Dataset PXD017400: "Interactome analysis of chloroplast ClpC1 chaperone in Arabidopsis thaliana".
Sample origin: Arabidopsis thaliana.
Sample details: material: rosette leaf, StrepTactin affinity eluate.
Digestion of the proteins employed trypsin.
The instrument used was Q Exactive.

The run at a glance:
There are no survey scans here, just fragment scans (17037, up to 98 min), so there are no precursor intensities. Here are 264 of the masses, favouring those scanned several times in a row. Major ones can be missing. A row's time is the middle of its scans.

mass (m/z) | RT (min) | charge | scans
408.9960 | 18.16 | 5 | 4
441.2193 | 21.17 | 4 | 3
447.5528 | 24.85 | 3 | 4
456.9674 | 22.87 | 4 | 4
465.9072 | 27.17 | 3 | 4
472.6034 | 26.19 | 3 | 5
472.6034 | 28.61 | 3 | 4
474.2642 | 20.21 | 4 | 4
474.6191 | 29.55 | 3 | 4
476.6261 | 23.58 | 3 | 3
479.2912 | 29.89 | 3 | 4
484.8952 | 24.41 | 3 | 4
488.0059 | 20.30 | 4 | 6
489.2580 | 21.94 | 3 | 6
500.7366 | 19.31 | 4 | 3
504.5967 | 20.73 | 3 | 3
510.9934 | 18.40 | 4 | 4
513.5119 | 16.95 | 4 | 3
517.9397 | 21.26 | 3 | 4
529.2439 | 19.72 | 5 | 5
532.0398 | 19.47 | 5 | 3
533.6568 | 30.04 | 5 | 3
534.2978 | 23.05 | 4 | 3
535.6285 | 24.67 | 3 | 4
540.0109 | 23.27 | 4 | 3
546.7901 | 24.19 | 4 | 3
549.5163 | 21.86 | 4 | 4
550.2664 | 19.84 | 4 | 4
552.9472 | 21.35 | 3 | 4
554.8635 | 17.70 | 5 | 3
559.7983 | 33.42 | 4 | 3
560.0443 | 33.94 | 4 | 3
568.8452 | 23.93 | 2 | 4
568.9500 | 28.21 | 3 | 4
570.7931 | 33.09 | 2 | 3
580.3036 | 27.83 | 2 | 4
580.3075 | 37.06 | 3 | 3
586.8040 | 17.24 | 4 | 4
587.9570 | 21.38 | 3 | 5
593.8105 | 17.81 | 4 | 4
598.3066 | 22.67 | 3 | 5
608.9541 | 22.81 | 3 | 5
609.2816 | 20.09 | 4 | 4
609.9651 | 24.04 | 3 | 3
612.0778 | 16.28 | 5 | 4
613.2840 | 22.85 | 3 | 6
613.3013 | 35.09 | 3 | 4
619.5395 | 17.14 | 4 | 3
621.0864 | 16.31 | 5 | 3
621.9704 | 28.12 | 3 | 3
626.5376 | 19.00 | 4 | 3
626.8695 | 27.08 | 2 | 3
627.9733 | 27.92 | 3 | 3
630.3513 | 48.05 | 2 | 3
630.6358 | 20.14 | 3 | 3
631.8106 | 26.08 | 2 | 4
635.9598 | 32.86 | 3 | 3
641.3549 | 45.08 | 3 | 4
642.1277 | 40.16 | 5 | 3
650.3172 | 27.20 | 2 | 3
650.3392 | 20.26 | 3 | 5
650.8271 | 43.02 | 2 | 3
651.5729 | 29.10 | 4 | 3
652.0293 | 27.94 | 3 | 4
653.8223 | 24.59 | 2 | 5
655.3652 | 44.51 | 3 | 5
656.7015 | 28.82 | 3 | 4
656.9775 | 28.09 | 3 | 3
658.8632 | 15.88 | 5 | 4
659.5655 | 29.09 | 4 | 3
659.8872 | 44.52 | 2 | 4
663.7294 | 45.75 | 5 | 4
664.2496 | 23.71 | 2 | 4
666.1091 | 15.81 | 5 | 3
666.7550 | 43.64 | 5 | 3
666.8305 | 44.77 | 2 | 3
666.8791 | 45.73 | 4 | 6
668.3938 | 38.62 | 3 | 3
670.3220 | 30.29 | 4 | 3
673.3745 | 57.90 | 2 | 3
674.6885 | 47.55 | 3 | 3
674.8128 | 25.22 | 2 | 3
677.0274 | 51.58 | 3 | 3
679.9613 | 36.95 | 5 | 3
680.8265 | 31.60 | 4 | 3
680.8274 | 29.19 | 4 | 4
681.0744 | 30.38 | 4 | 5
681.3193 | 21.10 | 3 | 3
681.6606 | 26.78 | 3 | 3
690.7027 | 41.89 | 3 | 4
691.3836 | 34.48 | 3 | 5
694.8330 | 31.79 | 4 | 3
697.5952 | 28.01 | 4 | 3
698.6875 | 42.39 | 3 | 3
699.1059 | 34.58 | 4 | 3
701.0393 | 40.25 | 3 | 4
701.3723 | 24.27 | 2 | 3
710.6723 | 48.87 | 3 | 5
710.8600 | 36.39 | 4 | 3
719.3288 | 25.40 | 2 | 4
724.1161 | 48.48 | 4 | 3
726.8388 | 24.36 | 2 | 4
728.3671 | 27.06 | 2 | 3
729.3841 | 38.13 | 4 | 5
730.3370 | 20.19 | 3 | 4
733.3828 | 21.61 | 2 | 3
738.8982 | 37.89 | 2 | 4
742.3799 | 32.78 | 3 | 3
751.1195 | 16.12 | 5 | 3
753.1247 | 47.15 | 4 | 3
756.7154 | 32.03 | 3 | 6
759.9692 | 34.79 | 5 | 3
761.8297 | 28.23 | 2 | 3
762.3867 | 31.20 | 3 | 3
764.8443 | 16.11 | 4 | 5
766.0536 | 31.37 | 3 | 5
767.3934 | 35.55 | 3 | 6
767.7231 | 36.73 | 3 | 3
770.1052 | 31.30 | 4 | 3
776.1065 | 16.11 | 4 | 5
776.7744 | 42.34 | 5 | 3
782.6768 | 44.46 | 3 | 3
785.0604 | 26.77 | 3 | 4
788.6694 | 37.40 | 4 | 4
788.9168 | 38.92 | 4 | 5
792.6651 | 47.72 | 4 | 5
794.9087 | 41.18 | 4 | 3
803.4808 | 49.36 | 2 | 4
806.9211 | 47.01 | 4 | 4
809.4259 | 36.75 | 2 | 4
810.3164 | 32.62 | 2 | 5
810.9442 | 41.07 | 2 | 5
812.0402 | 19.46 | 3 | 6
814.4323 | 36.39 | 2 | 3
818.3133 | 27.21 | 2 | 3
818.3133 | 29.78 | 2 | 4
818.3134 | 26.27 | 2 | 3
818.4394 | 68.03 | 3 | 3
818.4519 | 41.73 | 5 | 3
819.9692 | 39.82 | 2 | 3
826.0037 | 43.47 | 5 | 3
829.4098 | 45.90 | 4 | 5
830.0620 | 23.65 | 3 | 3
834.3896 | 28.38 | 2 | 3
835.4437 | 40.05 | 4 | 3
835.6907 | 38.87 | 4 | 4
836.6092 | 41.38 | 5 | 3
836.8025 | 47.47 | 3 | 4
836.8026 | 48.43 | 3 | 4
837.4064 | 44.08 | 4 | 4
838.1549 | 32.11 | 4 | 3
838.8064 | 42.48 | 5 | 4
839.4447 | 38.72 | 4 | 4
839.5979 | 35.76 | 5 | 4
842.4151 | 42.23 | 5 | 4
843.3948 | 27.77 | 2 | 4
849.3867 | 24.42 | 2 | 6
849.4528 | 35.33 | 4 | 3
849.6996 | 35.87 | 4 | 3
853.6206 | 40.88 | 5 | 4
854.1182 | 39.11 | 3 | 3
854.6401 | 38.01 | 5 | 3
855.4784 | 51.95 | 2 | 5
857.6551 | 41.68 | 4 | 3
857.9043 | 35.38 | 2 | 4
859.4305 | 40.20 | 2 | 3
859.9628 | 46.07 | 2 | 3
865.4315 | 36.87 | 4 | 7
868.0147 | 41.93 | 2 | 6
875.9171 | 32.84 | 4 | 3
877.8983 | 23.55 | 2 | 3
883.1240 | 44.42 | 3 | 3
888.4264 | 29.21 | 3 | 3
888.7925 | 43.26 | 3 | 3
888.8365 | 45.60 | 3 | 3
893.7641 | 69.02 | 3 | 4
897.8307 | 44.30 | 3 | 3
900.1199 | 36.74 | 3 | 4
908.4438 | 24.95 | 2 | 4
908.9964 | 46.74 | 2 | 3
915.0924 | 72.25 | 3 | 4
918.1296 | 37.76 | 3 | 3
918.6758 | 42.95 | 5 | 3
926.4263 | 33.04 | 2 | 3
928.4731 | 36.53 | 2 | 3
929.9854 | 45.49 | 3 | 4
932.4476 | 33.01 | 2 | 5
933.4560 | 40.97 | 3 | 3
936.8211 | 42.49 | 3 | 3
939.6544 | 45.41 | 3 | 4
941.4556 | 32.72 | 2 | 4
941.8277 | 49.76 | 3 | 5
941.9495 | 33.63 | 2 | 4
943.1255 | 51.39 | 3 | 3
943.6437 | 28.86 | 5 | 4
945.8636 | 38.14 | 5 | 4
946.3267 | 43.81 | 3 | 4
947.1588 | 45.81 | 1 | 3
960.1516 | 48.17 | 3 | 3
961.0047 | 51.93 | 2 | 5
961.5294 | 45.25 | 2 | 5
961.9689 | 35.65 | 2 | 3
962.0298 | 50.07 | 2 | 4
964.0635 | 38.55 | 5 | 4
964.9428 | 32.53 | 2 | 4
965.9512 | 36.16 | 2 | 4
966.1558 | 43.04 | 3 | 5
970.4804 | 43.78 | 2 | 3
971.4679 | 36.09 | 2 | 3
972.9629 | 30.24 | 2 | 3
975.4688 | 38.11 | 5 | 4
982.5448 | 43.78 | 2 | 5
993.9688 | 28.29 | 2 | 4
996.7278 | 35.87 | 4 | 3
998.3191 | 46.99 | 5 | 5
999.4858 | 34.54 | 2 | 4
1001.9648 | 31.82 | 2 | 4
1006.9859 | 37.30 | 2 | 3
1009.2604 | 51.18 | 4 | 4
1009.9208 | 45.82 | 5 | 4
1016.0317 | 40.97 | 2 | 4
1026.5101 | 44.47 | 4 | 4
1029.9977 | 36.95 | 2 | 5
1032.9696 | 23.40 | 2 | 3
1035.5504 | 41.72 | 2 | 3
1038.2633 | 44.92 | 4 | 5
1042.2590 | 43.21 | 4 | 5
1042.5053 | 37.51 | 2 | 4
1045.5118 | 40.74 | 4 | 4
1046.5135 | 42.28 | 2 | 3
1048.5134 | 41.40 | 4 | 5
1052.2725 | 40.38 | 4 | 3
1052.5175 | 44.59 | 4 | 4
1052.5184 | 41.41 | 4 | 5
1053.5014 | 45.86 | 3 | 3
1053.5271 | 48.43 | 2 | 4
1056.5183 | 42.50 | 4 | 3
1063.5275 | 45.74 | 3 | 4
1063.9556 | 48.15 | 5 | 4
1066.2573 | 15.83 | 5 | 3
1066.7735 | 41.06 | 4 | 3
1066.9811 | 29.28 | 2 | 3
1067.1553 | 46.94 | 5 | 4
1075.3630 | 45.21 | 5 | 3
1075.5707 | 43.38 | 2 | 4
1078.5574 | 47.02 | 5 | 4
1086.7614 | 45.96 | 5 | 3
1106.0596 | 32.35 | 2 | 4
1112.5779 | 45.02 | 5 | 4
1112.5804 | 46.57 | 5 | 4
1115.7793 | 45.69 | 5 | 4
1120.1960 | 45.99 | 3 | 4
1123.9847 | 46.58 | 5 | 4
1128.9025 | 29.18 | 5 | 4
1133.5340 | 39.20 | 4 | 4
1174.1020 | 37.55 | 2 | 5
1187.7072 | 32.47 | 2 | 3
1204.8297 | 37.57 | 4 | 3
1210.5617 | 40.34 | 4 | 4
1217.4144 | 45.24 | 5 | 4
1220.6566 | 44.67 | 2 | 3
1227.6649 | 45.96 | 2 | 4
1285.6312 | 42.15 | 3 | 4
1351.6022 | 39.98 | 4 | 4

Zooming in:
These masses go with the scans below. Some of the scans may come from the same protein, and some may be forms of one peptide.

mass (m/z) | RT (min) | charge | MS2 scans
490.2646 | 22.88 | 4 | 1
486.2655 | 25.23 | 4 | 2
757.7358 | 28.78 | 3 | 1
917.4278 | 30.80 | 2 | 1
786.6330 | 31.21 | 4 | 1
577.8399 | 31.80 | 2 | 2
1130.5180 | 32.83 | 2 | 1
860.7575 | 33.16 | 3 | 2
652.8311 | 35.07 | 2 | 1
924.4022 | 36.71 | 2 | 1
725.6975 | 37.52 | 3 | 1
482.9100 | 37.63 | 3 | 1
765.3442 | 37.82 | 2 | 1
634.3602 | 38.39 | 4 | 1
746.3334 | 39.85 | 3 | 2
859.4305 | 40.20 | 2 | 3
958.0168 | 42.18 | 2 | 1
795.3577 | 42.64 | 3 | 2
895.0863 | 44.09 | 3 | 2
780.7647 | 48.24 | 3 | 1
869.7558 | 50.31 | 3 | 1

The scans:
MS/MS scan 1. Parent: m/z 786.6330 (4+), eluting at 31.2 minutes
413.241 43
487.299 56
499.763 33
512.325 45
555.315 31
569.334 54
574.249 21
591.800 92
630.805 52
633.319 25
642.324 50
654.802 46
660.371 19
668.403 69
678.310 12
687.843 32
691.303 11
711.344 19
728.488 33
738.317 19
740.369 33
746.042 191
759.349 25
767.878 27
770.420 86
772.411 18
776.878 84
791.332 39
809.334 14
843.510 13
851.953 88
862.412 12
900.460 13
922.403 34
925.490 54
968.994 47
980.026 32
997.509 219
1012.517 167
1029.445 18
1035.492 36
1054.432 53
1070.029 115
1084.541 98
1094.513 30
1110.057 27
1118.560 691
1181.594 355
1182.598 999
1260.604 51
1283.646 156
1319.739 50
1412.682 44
Peak assignments: 1118.560 = y(19)^2+; 746.042 = y(19)^3+; 1012.517 = y(17)^2+; 1070.029 = y(18)^2+; 851.953 = y(14)^2+; 770.420 = y(13)^2+; 487.299 = y(4); 925.490 = y(15)^2+; 1260.604 = y(22)-NH3^2+; 1319.739 = y(11); 968.994 = y(16)^2+; 791.332 = b(8)-H2O; 728.488 = y(6); 1110.057 = y(19)-NH3^2+; 660.371 = y(11)^2+; 809.334 = b(8); 843.510 = y(7)
Candidate: VAADYSDSVPDSSFYGYHPLEDLKPSKR
Conf.: good, 90%
Not ruled out: none

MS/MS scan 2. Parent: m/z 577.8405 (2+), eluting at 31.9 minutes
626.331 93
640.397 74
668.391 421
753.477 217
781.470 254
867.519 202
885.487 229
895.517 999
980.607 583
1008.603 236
Peak assignments: 895.517 = b(8); 980.607 = a(9); 668.391 = b(6); 781.470 = b(7); 1008.603 = b(9); 885.487 = y(8); 753.477 = a(7); 867.519 = a(8); 626.331 = PPGFIN internal; 640.397 = a(6)
Candidate: IRPPGFINLQ
Conf.: firm, 99%
Not ruled out: none

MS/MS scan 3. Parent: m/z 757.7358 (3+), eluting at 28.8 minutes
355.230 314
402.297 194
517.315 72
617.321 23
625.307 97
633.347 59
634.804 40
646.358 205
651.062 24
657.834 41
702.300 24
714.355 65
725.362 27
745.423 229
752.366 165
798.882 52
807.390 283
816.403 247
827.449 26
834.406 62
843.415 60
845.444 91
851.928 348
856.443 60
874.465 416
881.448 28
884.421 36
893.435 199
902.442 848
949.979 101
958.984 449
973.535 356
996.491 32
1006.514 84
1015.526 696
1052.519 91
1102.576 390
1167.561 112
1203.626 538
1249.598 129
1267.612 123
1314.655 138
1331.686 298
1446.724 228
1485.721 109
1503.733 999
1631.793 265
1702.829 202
Peak assignments: 1503.733 = y(13); 902.442 = y(16)^2+; 1015.526 = y(18)^2+; 1203.626 = y(10); 958.984 = y(17)^2+; 874.465 = y(7); 1102.576 = y(9); 973.535 = y(8); 1331.686 = y(11); 807.390 = y(14)-H2O^2+; 1631.793 = y(14); 816.403 = y(14)^2+; 745.423 = y(6); 1446.724 = y(12); 646.358 = y(5); 1702.829 = y(15); 893.435 = y(16)-H2O^2+; 752.366 = y(13)^2+; 1314.655 = y(11)-NH3; 1485.721 = y(13)-H2O; 949.979 = y(17)-H2O^2+; 1006.514 = y(18)-H2O^2+; 517.315 = y(4); 657.834 = y(11)-NH3^2+
Candidate: IQLITAQGDQTEVEVEDVRK
Conf.: firm, 99%
Not ruled out: none

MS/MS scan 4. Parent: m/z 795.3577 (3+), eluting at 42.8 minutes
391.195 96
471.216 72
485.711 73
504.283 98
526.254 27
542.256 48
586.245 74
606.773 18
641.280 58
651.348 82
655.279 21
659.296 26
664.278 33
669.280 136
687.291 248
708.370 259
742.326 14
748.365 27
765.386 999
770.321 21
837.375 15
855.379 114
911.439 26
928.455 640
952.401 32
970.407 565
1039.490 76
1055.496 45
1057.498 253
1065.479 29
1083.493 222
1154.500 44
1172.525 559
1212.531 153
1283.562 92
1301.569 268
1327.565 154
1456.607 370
Peak assignments: 765.386 = y(7); 928.455 = y(8); 970.407 = b(8); 1172.525 = y(10); 1456.607 = b(12); 1301.569 = y(11); 708.370 = y(6); 1057.498 = y(9); 687.291 = b(5); 1083.493 = b(9); 1327.565 = b(11); 1212.531 = b(10); 669.280 = b(5)-H2O; 855.379 = b(7); 504.283 = y(4); 391.195 = y(3); 1283.562 = y(11)-H2O; 651.348 = y(5); 1039.490 = y(9)-H2O; 586.245 = b(4); 485.711 = b(8)^2+; 471.216 = b(3); 641.280 = PADLED internal; 1055.496 = a(9); 952.401 = b(8)-H2O; 1065.479 = b(9)-H2O; 526.254 = PADLE internal; 748.365 = y(7)-NH3; 659.296 = a(5); 655.279 = b(11)-H2O^2+; 606.773 = b(10)^2+; 837.375 = b(7)-H2O
Candidate: FHWDTPADLEDEYGGFLSER
Conf.: firm, 98%
Not ruled out: none

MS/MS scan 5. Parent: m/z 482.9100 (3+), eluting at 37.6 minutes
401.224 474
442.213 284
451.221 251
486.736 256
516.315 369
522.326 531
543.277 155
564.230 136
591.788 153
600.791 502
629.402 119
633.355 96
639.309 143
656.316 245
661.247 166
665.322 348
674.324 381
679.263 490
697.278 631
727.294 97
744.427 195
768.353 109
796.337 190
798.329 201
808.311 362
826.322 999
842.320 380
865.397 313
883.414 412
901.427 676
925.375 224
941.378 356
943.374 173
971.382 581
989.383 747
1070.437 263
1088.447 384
Peak assignments: 901.427 = y(7); 522.326 = y(4); 600.791 = y(10)^2+; 883.414 = y(7)-H2O; 1088.447 = b(9); 674.324 = y(11)^2+; 665.322 = y(11)-H2O^2+; 442.213 = y(7)-H2O^2+; 1070.437 = b(9)-H2O; 486.736 = y(8)^2+; 451.221 = y(7)^2+; 925.375 = b(8); 796.337 = b(7); 543.277 = y(9)^2+; 591.788 = y(10)-H2O^2+; 768.353 = a(7); 633.355 = y(5)-H2O
Candidate: VFDLAPEEYVLK plus an aluminium ion in place of three protons (+23.958 Da), site not determined
Conf.: good, 90%
Not ruled out: none

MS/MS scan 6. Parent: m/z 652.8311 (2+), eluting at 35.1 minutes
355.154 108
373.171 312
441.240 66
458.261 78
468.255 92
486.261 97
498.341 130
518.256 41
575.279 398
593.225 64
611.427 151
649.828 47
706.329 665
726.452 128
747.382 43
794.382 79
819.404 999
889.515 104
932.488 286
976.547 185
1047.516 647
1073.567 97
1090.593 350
Peak assignments: 819.404 = y(7); 1047.516 = y(9); 575.279 = y(5); 373.171 = b(4); 932.488 = y(8); 486.261 = b(5); 458.261 = a(5); 518.256 = y(4)
Candidate: GSIDIIMGEVDR
Conf.: firm, 99%
Not ruled out: none

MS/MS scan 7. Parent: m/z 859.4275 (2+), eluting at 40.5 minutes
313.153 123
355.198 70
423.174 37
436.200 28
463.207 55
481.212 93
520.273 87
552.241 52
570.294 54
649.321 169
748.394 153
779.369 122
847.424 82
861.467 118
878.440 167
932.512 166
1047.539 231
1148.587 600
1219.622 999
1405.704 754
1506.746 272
Peak assignments: 1219.622 = y(11); 1405.704 = y(12); 1148.587 = y(10); 1506.746 = y(13); 1047.539 = y(9); 649.321 = y(5); 932.512 = y(8); 748.394 = y(6); 313.153 = b(3); 861.467 = y(7); 520.273 = y(4); 355.198 = y(3)-H2O
Candidate: NPTWATDALVEFEPK
Conf.: firm, 99%
Not ruled out: none

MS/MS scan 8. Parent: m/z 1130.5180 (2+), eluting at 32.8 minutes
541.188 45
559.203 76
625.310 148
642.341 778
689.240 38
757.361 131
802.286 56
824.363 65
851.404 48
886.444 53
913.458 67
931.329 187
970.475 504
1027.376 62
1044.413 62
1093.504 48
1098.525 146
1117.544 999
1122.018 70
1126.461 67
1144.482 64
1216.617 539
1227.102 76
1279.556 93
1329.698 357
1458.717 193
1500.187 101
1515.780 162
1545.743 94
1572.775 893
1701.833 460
Peak assignments: 1117.544 = y(10); 1572.775 = y(15); 642.341 = y(5); 1216.617 = y(11); 970.475 = y(9); 1701.833 = y(16); 1329.698 = y(12); 1458.717 = y(13); 931.329 = b(9); 1515.780 = y(14); 625.310 = y(5)-NH3; 757.361 = y(6); 559.203 = b(5); 1122.018 = prec-NH3^2+; 913.458 = y(8); 1126.461 = b(11)-NH3; 1044.413 = b(10); 1027.376 = b(10)-NH3; 802.286 = b(8); 851.404 = y(16)^2+; 541.188 = b(5)-H2O
Candidate: NADEEEGGELVFGGVDPNHFK
Conf.: firm, 99%
Not ruled out: none

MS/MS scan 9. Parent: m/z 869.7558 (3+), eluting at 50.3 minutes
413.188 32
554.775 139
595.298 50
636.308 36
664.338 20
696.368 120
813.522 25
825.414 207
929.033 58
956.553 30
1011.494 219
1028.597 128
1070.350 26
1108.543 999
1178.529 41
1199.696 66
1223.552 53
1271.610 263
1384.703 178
Peak assignments: 1108.543 = y(9); 1271.610 = y(10); 1011.494 = y(8); 825.414 = y(7); 1384.703 = y(11); 554.775 = y(9)^2+; 696.368 = y(6); 1223.552 = b(11); 636.308 = y(10)^2+
Candidate: VSFFDIDDNGIIYPWETYSGLR
Conf.: good, 90%
Not ruled out: none

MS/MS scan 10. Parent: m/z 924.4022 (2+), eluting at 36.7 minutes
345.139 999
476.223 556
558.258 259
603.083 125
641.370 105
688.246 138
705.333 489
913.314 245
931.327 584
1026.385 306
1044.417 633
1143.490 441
Relative to scan 8, the neutral mass is about 412.23 Da lighter. The peaks in common include that scan's b(9) and b(10). Moved by the same mass: scan 8's y(6) to 345.139 (y(3) here).
Peak assignments: 345.139 = y(3); 1044.417 = b(10); 931.327 = b(9); 705.333 = y(7); 1143.490 = b(11); 1026.385 = b(10)-H2O; 558.258 = y(6); 913.314 = b(9)-H2O; 688.246 = b(6)
Candidate: NADEEEGGELVFGGVDPN
Conf.: good, 90%
Not ruled out: none

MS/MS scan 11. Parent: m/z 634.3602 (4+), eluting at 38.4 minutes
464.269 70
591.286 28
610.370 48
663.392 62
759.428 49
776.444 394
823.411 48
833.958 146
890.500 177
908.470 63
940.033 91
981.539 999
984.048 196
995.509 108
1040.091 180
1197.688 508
Peak assignments: 1197.688 = y(10); 776.444 = y(13)^2+; 1040.091 = y(18)^2+; 890.500 = y(15)^2+; 833.958 = y(14)^2+; 940.033 = y(16)^2+; 663.392 = y(11)^2+
Candidate: AVDAVLSVIDPEKPEIVDLRDIK
Conf.: good, 90%
Not ruled out: none

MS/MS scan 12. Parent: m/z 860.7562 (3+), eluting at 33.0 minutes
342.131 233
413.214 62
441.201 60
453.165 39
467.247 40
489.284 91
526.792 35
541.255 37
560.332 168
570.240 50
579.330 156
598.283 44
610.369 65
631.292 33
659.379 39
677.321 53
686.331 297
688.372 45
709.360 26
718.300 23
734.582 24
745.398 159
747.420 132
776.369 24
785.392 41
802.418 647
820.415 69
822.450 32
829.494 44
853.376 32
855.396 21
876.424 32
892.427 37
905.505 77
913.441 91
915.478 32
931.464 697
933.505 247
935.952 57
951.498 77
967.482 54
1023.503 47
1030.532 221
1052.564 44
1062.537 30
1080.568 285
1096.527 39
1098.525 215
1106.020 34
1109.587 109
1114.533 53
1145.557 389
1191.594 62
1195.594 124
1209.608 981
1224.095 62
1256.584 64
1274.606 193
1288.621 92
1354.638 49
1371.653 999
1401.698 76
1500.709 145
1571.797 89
Peak assignments: 1371.653 = y(13); 1209.608 = b(11); 931.464 = y(9); 802.418 = y(8); 1145.557 = y(11); 686.331 = y(13)^2+; 1080.568 = b(10); 933.505 = b(9); 342.131 = PED internal; 1030.532 = y(10); 1274.606 = y(12); 745.398 = y(7); 579.330 = b(6); 1500.709 = y(14); 747.420 = b(8); 489.284 = y(4); 913.441 = y(9)-H2O; 905.505 = a(9); 1256.584 = y(12)-H2O; 1191.594 = b(11)-H2O; 441.201 = PEDV internal; 677.321 = y(13)-H2O^2+; 570.240 = PEDVE internal; 1354.638 = y(13)-NH3; 688.372 = y(6); 785.392 = y(8)-NH3; 467.247 = b(9)^2+; 631.292 = PAWFE internal; 915.478 = b(9)-H2O; 709.360 = b(13)-H2O^2+
Candidate: IGIAHSPAWFEPEDVEGGQATVNR
Conf.: firm, 99%
Not ruled out: none

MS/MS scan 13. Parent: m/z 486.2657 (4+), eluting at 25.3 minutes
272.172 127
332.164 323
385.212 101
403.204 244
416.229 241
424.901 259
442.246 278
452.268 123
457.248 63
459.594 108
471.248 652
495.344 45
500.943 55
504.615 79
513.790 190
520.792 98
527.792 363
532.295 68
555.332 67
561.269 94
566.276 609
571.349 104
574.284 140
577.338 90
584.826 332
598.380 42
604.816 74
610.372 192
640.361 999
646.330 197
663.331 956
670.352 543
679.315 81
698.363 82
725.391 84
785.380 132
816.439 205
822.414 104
Peak assignments: 640.361 = b(11)^2+; 663.331 = y(5); 471.248 = b(8)^2+; 566.276 = y(4); 670.352 = b(6); 527.792 = b(9)^2+; 332.164 = y(5)^2+; 442.246 = b(4); 424.901 = y(10)^3+; 785.380 = b(7); 272.172 = y(2); 459.594 = b(12)^3+; 555.332 = b(5); 500.943 = y(12)^3+; 495.344 = RLPK internal
Candidate: ARVDLDDRLPKPYMPR
Conf.: firm, 99%
Not ruled out: none

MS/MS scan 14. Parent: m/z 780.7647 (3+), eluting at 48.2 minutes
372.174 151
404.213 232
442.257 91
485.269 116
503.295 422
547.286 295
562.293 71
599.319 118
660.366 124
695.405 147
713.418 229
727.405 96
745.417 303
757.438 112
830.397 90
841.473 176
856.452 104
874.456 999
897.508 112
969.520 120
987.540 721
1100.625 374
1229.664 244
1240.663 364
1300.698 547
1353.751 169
Peak assignments: 874.456 = y(7); 987.540 = y(8); 1300.698 = y(11); 1100.625 = y(9); 1240.663 = b(12); 745.417 = y(6); 1229.664 = y(10); 404.213 = y(3); 713.418 = b(7); 841.473 = b(8); 1353.751 = b(13); 372.174 = IEE internal; 695.405 = b(7)-H2O; 969.520 = b(9); 485.269 = b(9)^2+; 856.452 = y(7)-H2O; 727.405 = y(6)-H2O
Candidate: AKEIATVQQAAELIEELVQEK
Conf.: good, 95%
Not ruled out: none

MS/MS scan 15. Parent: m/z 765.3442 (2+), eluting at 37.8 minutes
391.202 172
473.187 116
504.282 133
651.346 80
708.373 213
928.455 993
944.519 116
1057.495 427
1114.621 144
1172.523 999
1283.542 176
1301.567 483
Against scan 4, the neutral mass is about 854.38 Da lighter. The peaks in common include scan 4's y(4), y(5), y(6), y(8), y(9), y(10) and y(11). Moved by the same mass: scan 4's b(11) to 473.187 (b(4) here).
Peak assignments: 1172.523 = y(10); 928.455 = y(8); 1301.567 = y(11); 1057.495 = y(9); 708.373 = y(6); 504.282 = y(4); 473.187 = b(4); 651.346 = y(5)
Candidate: DLEDEYGGFLSER
Conf.: firm, 99%
Not ruled out: none

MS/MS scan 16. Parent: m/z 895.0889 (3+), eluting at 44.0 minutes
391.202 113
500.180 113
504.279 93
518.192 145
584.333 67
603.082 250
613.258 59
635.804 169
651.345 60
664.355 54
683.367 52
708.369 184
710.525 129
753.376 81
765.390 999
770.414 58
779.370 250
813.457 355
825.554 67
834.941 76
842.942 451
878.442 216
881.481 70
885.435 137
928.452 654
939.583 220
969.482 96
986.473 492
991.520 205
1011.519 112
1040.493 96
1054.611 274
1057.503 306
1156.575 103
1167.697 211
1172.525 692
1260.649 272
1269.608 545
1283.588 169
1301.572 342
Compared with scan 4, the neutral mass is about 299.19 Da heavier. Recurring here: scan 4's y(4), y(5), y(6), y(7), y(8), y(9), y(10) and y(11). Shifted by that mass: scan 4's b(4) to 885.435 (b(7) here), b(5) to 986.473 (b(8) here), b(8) to 1269.608 (b(11) here).
Peak assignments: 765.390 = y(7); 1172.525 = y(10); 928.452 = y(8); 1269.608 = b(11); 986.473 = b(8); 1301.572 = y(11); 1057.503 = y(9); 708.369 = y(6); 1283.588 = y(22)-H2O^2+; 885.435 = b(7); 504.279 = y(4); 651.345 = y(5)
Candidate: VTVFHWDTPADLEDEYGGFLSER
Conf.: firm, 99%
Not ruled out: none

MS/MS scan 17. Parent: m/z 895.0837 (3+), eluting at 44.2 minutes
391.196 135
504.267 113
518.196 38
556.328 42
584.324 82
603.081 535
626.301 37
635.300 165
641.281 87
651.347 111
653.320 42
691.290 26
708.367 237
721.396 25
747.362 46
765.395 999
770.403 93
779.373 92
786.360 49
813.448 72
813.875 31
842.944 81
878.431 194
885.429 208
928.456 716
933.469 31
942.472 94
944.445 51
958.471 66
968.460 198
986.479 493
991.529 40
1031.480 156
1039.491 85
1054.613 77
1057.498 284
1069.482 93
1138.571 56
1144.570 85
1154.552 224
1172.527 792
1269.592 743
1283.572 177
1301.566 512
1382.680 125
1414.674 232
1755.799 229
Same precursor as scan 16 and at about the same time. Shared peaks include that scan's b(11), y(5), y(6), y(7), y(8), y(9), y(10) and y(11).
Peak assignments: 765.395 = y(7); 1172.527 = y(10); 1269.592 = b(11); 928.456 = y(8); 1301.566 = y(11); 986.479 = b(8); 1057.498 = y(9); 708.367 = y(6); 1414.674 = y(12); 1755.799 = b(15); 1154.552 = b(10); 885.429 = b(7); 968.460 = b(8)-H2O; 1283.572 = y(11)-H2O; 635.300 = b(11)^2+; 391.196 = y(3); 1382.680 = b(12); 651.347 = y(5); 770.403 = b(6); 641.281 = PADLED internal; 1039.491 = y(9)-H2O; 584.324 = b(5); 747.362 = b(13)-H2O^2+; 556.328 = a(5); 626.301 = b(11)-H2O^2+; 813.875 = b(14)^2+
Candidate: VTVFHWDTPADLEDEYGGFLSER
Conf.: firm, 99%
Not ruled out: none

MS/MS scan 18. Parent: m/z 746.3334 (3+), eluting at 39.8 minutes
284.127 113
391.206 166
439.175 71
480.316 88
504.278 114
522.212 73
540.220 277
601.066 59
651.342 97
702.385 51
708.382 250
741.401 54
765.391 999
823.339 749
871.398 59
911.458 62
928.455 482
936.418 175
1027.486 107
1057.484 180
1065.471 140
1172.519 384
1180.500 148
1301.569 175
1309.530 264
Against scan 4, this peptide measures about 147.07 Da lighter. Recurring here: that scan's y(4), y(5), y(7), y(8), y(9), y(10) and y(11). Shifted by that mass: scan 4's b(4) to 439.175 (b(3) here), b(5) to 540.220 (b(4) here), b(8) to 823.339 (b(7) here), b(9) to 936.418 (b(8) here), b(10) to 1065.471 (b(9) here).
Peak assignments: 765.391 = y(7); 823.339 = b(7); 928.455 = y(8); 1172.519 = y(10); 540.220 = b(4); 1309.530 = b(11); 1057.484 = y(9); 936.418 = b(8); 1301.569 = y(11); 1180.500 = b(10); 1065.471 = b(9); 504.278 = y(4); 651.342 = y(5); 522.212 = b(4)-H2O; 439.175 = b(3)
Candidate: HWDTPADLEDEYGGFLSER
Conf.: firm, 99%
Not ruled out: none

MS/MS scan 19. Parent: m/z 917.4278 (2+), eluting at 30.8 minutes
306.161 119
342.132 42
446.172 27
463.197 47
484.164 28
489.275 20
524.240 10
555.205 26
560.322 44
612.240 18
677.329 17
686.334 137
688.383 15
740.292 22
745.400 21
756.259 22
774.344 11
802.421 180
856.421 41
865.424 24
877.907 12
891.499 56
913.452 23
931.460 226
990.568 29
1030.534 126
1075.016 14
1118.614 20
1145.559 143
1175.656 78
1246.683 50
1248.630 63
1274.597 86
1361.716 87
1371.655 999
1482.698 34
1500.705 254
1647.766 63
Against scan 12, the neutral mass is about 746.41 Da lighter. The peaks in common include that scan's y(8), y(9), y(10), y(11), y(12), y(13), y(13)^2+ and y(14). Moved by the same mass: that scan's b(11) to 463.197 (b(3) here).
Peak assignments: 1371.655 = y(13); 1500.705 = y(14); 931.460 = y(9); 802.421 = y(8); 1145.559 = y(11); 686.334 = y(13)^2+; 1030.534 = y(10); 306.161 = a(2); 1274.597 = y(12); 1647.766 = y(15); 463.197 = b(3); 560.322 = y(5); 342.132 = PED internal; 1482.698 = y(14)-H2O; 913.452 = y(9)-H2O; 745.400 = y(7); 489.275 = y(4); 677.329 = y(13)-H2O^2+; 688.383 = y(6)
Candidate: WFEPEDVEGGQATVNR
Conf.: firm, 99%
Not ruled out: none

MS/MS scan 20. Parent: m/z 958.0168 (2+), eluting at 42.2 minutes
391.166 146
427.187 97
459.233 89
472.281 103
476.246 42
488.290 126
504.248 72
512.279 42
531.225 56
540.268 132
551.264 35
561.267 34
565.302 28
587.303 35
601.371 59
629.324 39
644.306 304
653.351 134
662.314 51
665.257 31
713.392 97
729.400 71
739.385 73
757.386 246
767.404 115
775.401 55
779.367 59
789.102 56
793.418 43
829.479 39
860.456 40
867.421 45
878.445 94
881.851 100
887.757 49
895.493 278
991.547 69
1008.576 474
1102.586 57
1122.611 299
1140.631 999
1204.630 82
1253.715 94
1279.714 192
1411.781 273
Peak assignments: 1140.631 = y(10); 644.306 = b(7)-H2O; 1122.611 = y(10)-H2O; 1411.781 = y(13); 757.386 = b(8)-H2O; 391.166 = b(4); 653.351 = PVDDLI internal; 540.268 = PVDDL internal; 488.290 = y(4); 427.187 = PVDD internal; 1253.715 = y(11); 504.248 = b(5); 601.371 = y(5); 775.401 = b(8); 662.314 = b(7); 829.479 = y(7); 561.267 = b(6)
Candidate: FGGELGTIPVDDLINKIN
Conf.: good, 90%
Not ruled out: none

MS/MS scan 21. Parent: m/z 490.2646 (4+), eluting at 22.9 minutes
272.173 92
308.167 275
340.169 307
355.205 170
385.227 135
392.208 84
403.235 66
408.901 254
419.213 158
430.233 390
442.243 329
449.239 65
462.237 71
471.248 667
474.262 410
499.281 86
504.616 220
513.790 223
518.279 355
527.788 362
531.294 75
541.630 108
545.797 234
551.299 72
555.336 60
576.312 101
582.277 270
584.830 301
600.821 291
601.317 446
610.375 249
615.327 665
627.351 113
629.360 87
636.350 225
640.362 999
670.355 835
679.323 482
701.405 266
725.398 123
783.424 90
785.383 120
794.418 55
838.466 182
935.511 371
Compared with scan 13, this peptide measures about 16.00 Da heavier. Shared peaks include scan 13's b(4), b(6), b(7), b(8)^2+, b(9)^2+, b(11)^2+ and y(2). Shifted by that mass, divided by the ion's charge: scan 13's y(4) to 582.277, y(5) to 679.323, y(5)^2+ to 340.169, y(10)^3+ to 430.233.
Peak assignments: 640.362 = b(11)^2+; 670.355 = b(6); 471.248 = b(8)^2+; 615.327 = y(5)-CH4SO; 679.323 = y(5); 474.262 = prec-CH4SO^4+; 430.233 = y(10)^3+; 527.788 = b(9)^2+; 518.279 = y(4)-CH4SO; 442.243 = b(4); 340.169 = y(5)^2+; 308.167 = y(5)-CH4SO^2+; 582.277 = y(4); 419.213 = y(3); 785.383 = b(7); 576.312 = b(10)^2+; 272.173 = y(2); 462.237 = b(8)-H2O^2+
Candidate: ARVDLDDRLPKPYM[+15.9949]PR
Conf.: firm, 99%
Not ruled out: none

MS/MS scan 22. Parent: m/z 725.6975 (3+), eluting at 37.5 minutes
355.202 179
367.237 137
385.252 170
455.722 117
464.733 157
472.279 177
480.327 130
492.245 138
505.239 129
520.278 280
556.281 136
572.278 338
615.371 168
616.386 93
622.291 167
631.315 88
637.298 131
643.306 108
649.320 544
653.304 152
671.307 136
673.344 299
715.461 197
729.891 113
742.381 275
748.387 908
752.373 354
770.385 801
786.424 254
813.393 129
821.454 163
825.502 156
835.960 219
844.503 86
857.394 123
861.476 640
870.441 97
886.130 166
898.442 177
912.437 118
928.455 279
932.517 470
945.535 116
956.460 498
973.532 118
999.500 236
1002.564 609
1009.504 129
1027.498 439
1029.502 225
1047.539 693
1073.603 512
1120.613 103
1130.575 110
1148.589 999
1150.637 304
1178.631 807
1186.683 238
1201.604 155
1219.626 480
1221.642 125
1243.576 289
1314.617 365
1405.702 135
Relative to scan 7, this peptide measures about 457.23 Da heavier. The peaks in common include scan 7's y(5), y(6), y(7), y(8), y(9), y(10), y(11) and y(12). Moved by the same mass: that scan's b(3) to 770.385 (b(7) here).
Peak assignments: 1148.589 = y(10); 748.387 = y(6); 770.385 = b(7); 1047.539 = y(9); 861.476 = y(7); 649.320 = y(5); 956.460 = b(8); 1219.626 = y(11); 932.517 = y(8); 1027.498 = b(9); 1314.617 = b(12); 752.373 = b(7)-H2O; 572.278 = b(5); 1243.576 = b(11); 520.278 = y(4); 999.500 = a(9); 1029.502 = y(18)-H2O^2+; 355.202 = y(3)-H2O; 622.291 = b(11)^2+; 1201.604 = y(11)-H2O; 1405.702 = y(12); 1130.575 = y(10)-H2O; 631.315 = y(5)-H2O
Candidate: VDSRNPTWATDALVEFEPK
Conf.: firm, 99%
Not ruled out: none

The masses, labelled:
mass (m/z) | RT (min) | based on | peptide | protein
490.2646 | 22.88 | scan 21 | ARVDLDDRLPKPYM[+15.9949]PR | PXG1
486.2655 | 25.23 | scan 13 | ARVDLDDRLPKPYMPR | PXG1
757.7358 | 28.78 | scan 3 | IQLITAQGDQTEVEVEDVRK | At3g49140
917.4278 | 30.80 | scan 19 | WFEPEDVEGGQATVNR | BGLU19
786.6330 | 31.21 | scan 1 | VAADYSDSVPDSSFYGYHPLEDLKPSKR | Pentatricopeptide repeat (PPR) superfamily protein (A0A1I9LM77)
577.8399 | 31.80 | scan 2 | IRPPGFINLQ | ndhH
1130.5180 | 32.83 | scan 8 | NADEEEGGELVFGGVDPNHFK | APA1
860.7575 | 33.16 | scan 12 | IGIAHSPAWFEPEDVEGGQATVNR | BGLU19
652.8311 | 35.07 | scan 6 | GSIDIIMGEVDR | ndhH
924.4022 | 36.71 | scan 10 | NADEEEGGELVFGGVDPN | APA1
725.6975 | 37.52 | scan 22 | VDSRNPTWATDALVEFEPK | BGLU19
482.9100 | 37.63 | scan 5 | VFDLAPEEYVLK and an aluminium ion in place of three protons (+23.958 Da), position not fixed by the fragments | APA1 (or a close relative)
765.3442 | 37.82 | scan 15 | DLEDEYGGFLSER | BGLU19 (or a close relative)
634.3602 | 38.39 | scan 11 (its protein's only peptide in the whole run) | AVDAVLSVIDPEKPEIVDLRDIK | CCT4 (rests on one peptide)
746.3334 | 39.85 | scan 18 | HWDTPADLEDEYGGFLSER | BGLU19
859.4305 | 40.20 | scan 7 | NPTWATDALVEFEPK | BGLU19
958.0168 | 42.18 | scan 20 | FGGELGTIPVDDLINKIN | EMB2761
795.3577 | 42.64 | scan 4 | FHWDTPADLEDEYGGFLSER | BGLU19
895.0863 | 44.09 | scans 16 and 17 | VTVFHWDTPADLEDEYGGFLSER | BGLU19
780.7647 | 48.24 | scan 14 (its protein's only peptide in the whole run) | AKEIATVQQAAELIEELVQEK | ACP5 (rests on one peptide)
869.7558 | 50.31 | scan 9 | VSFFDIDDNGIIYPWETYSGLR | PXG1

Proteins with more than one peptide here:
- Scans 2 and 6: 2 peptides of NAD(P)H-quinone oxidoreductase subunit H, chloroplastic (ndhH, P56753). These scans cover residues 354-363 and 382-393 of its 393 residues.
- Scans 4, 7, 12, 15, 16, 17, 18, 19 and 22: 8 peptides of Beta-glucosidase 19 (BGLU19, Q9LIF9). These scans cover residues 151-173, 269-292 and 356-374 of its 527 residues. 1 of the peptides could also come from a close relative.
- Scans 5, 8 and 10: 3 peptides of Aspartic proteinase A1 (APA1, O65390). These scans cover residues 227-247 and 442-453 of its 506 residues. 1 of the peptides could also come from a close relative.
- Scans 9, 13 and 21: 2 peptides of Peroxygenase 1 (PXG1, O81270). These scans cover residues 28-43 and 71-92 of its 245 residues.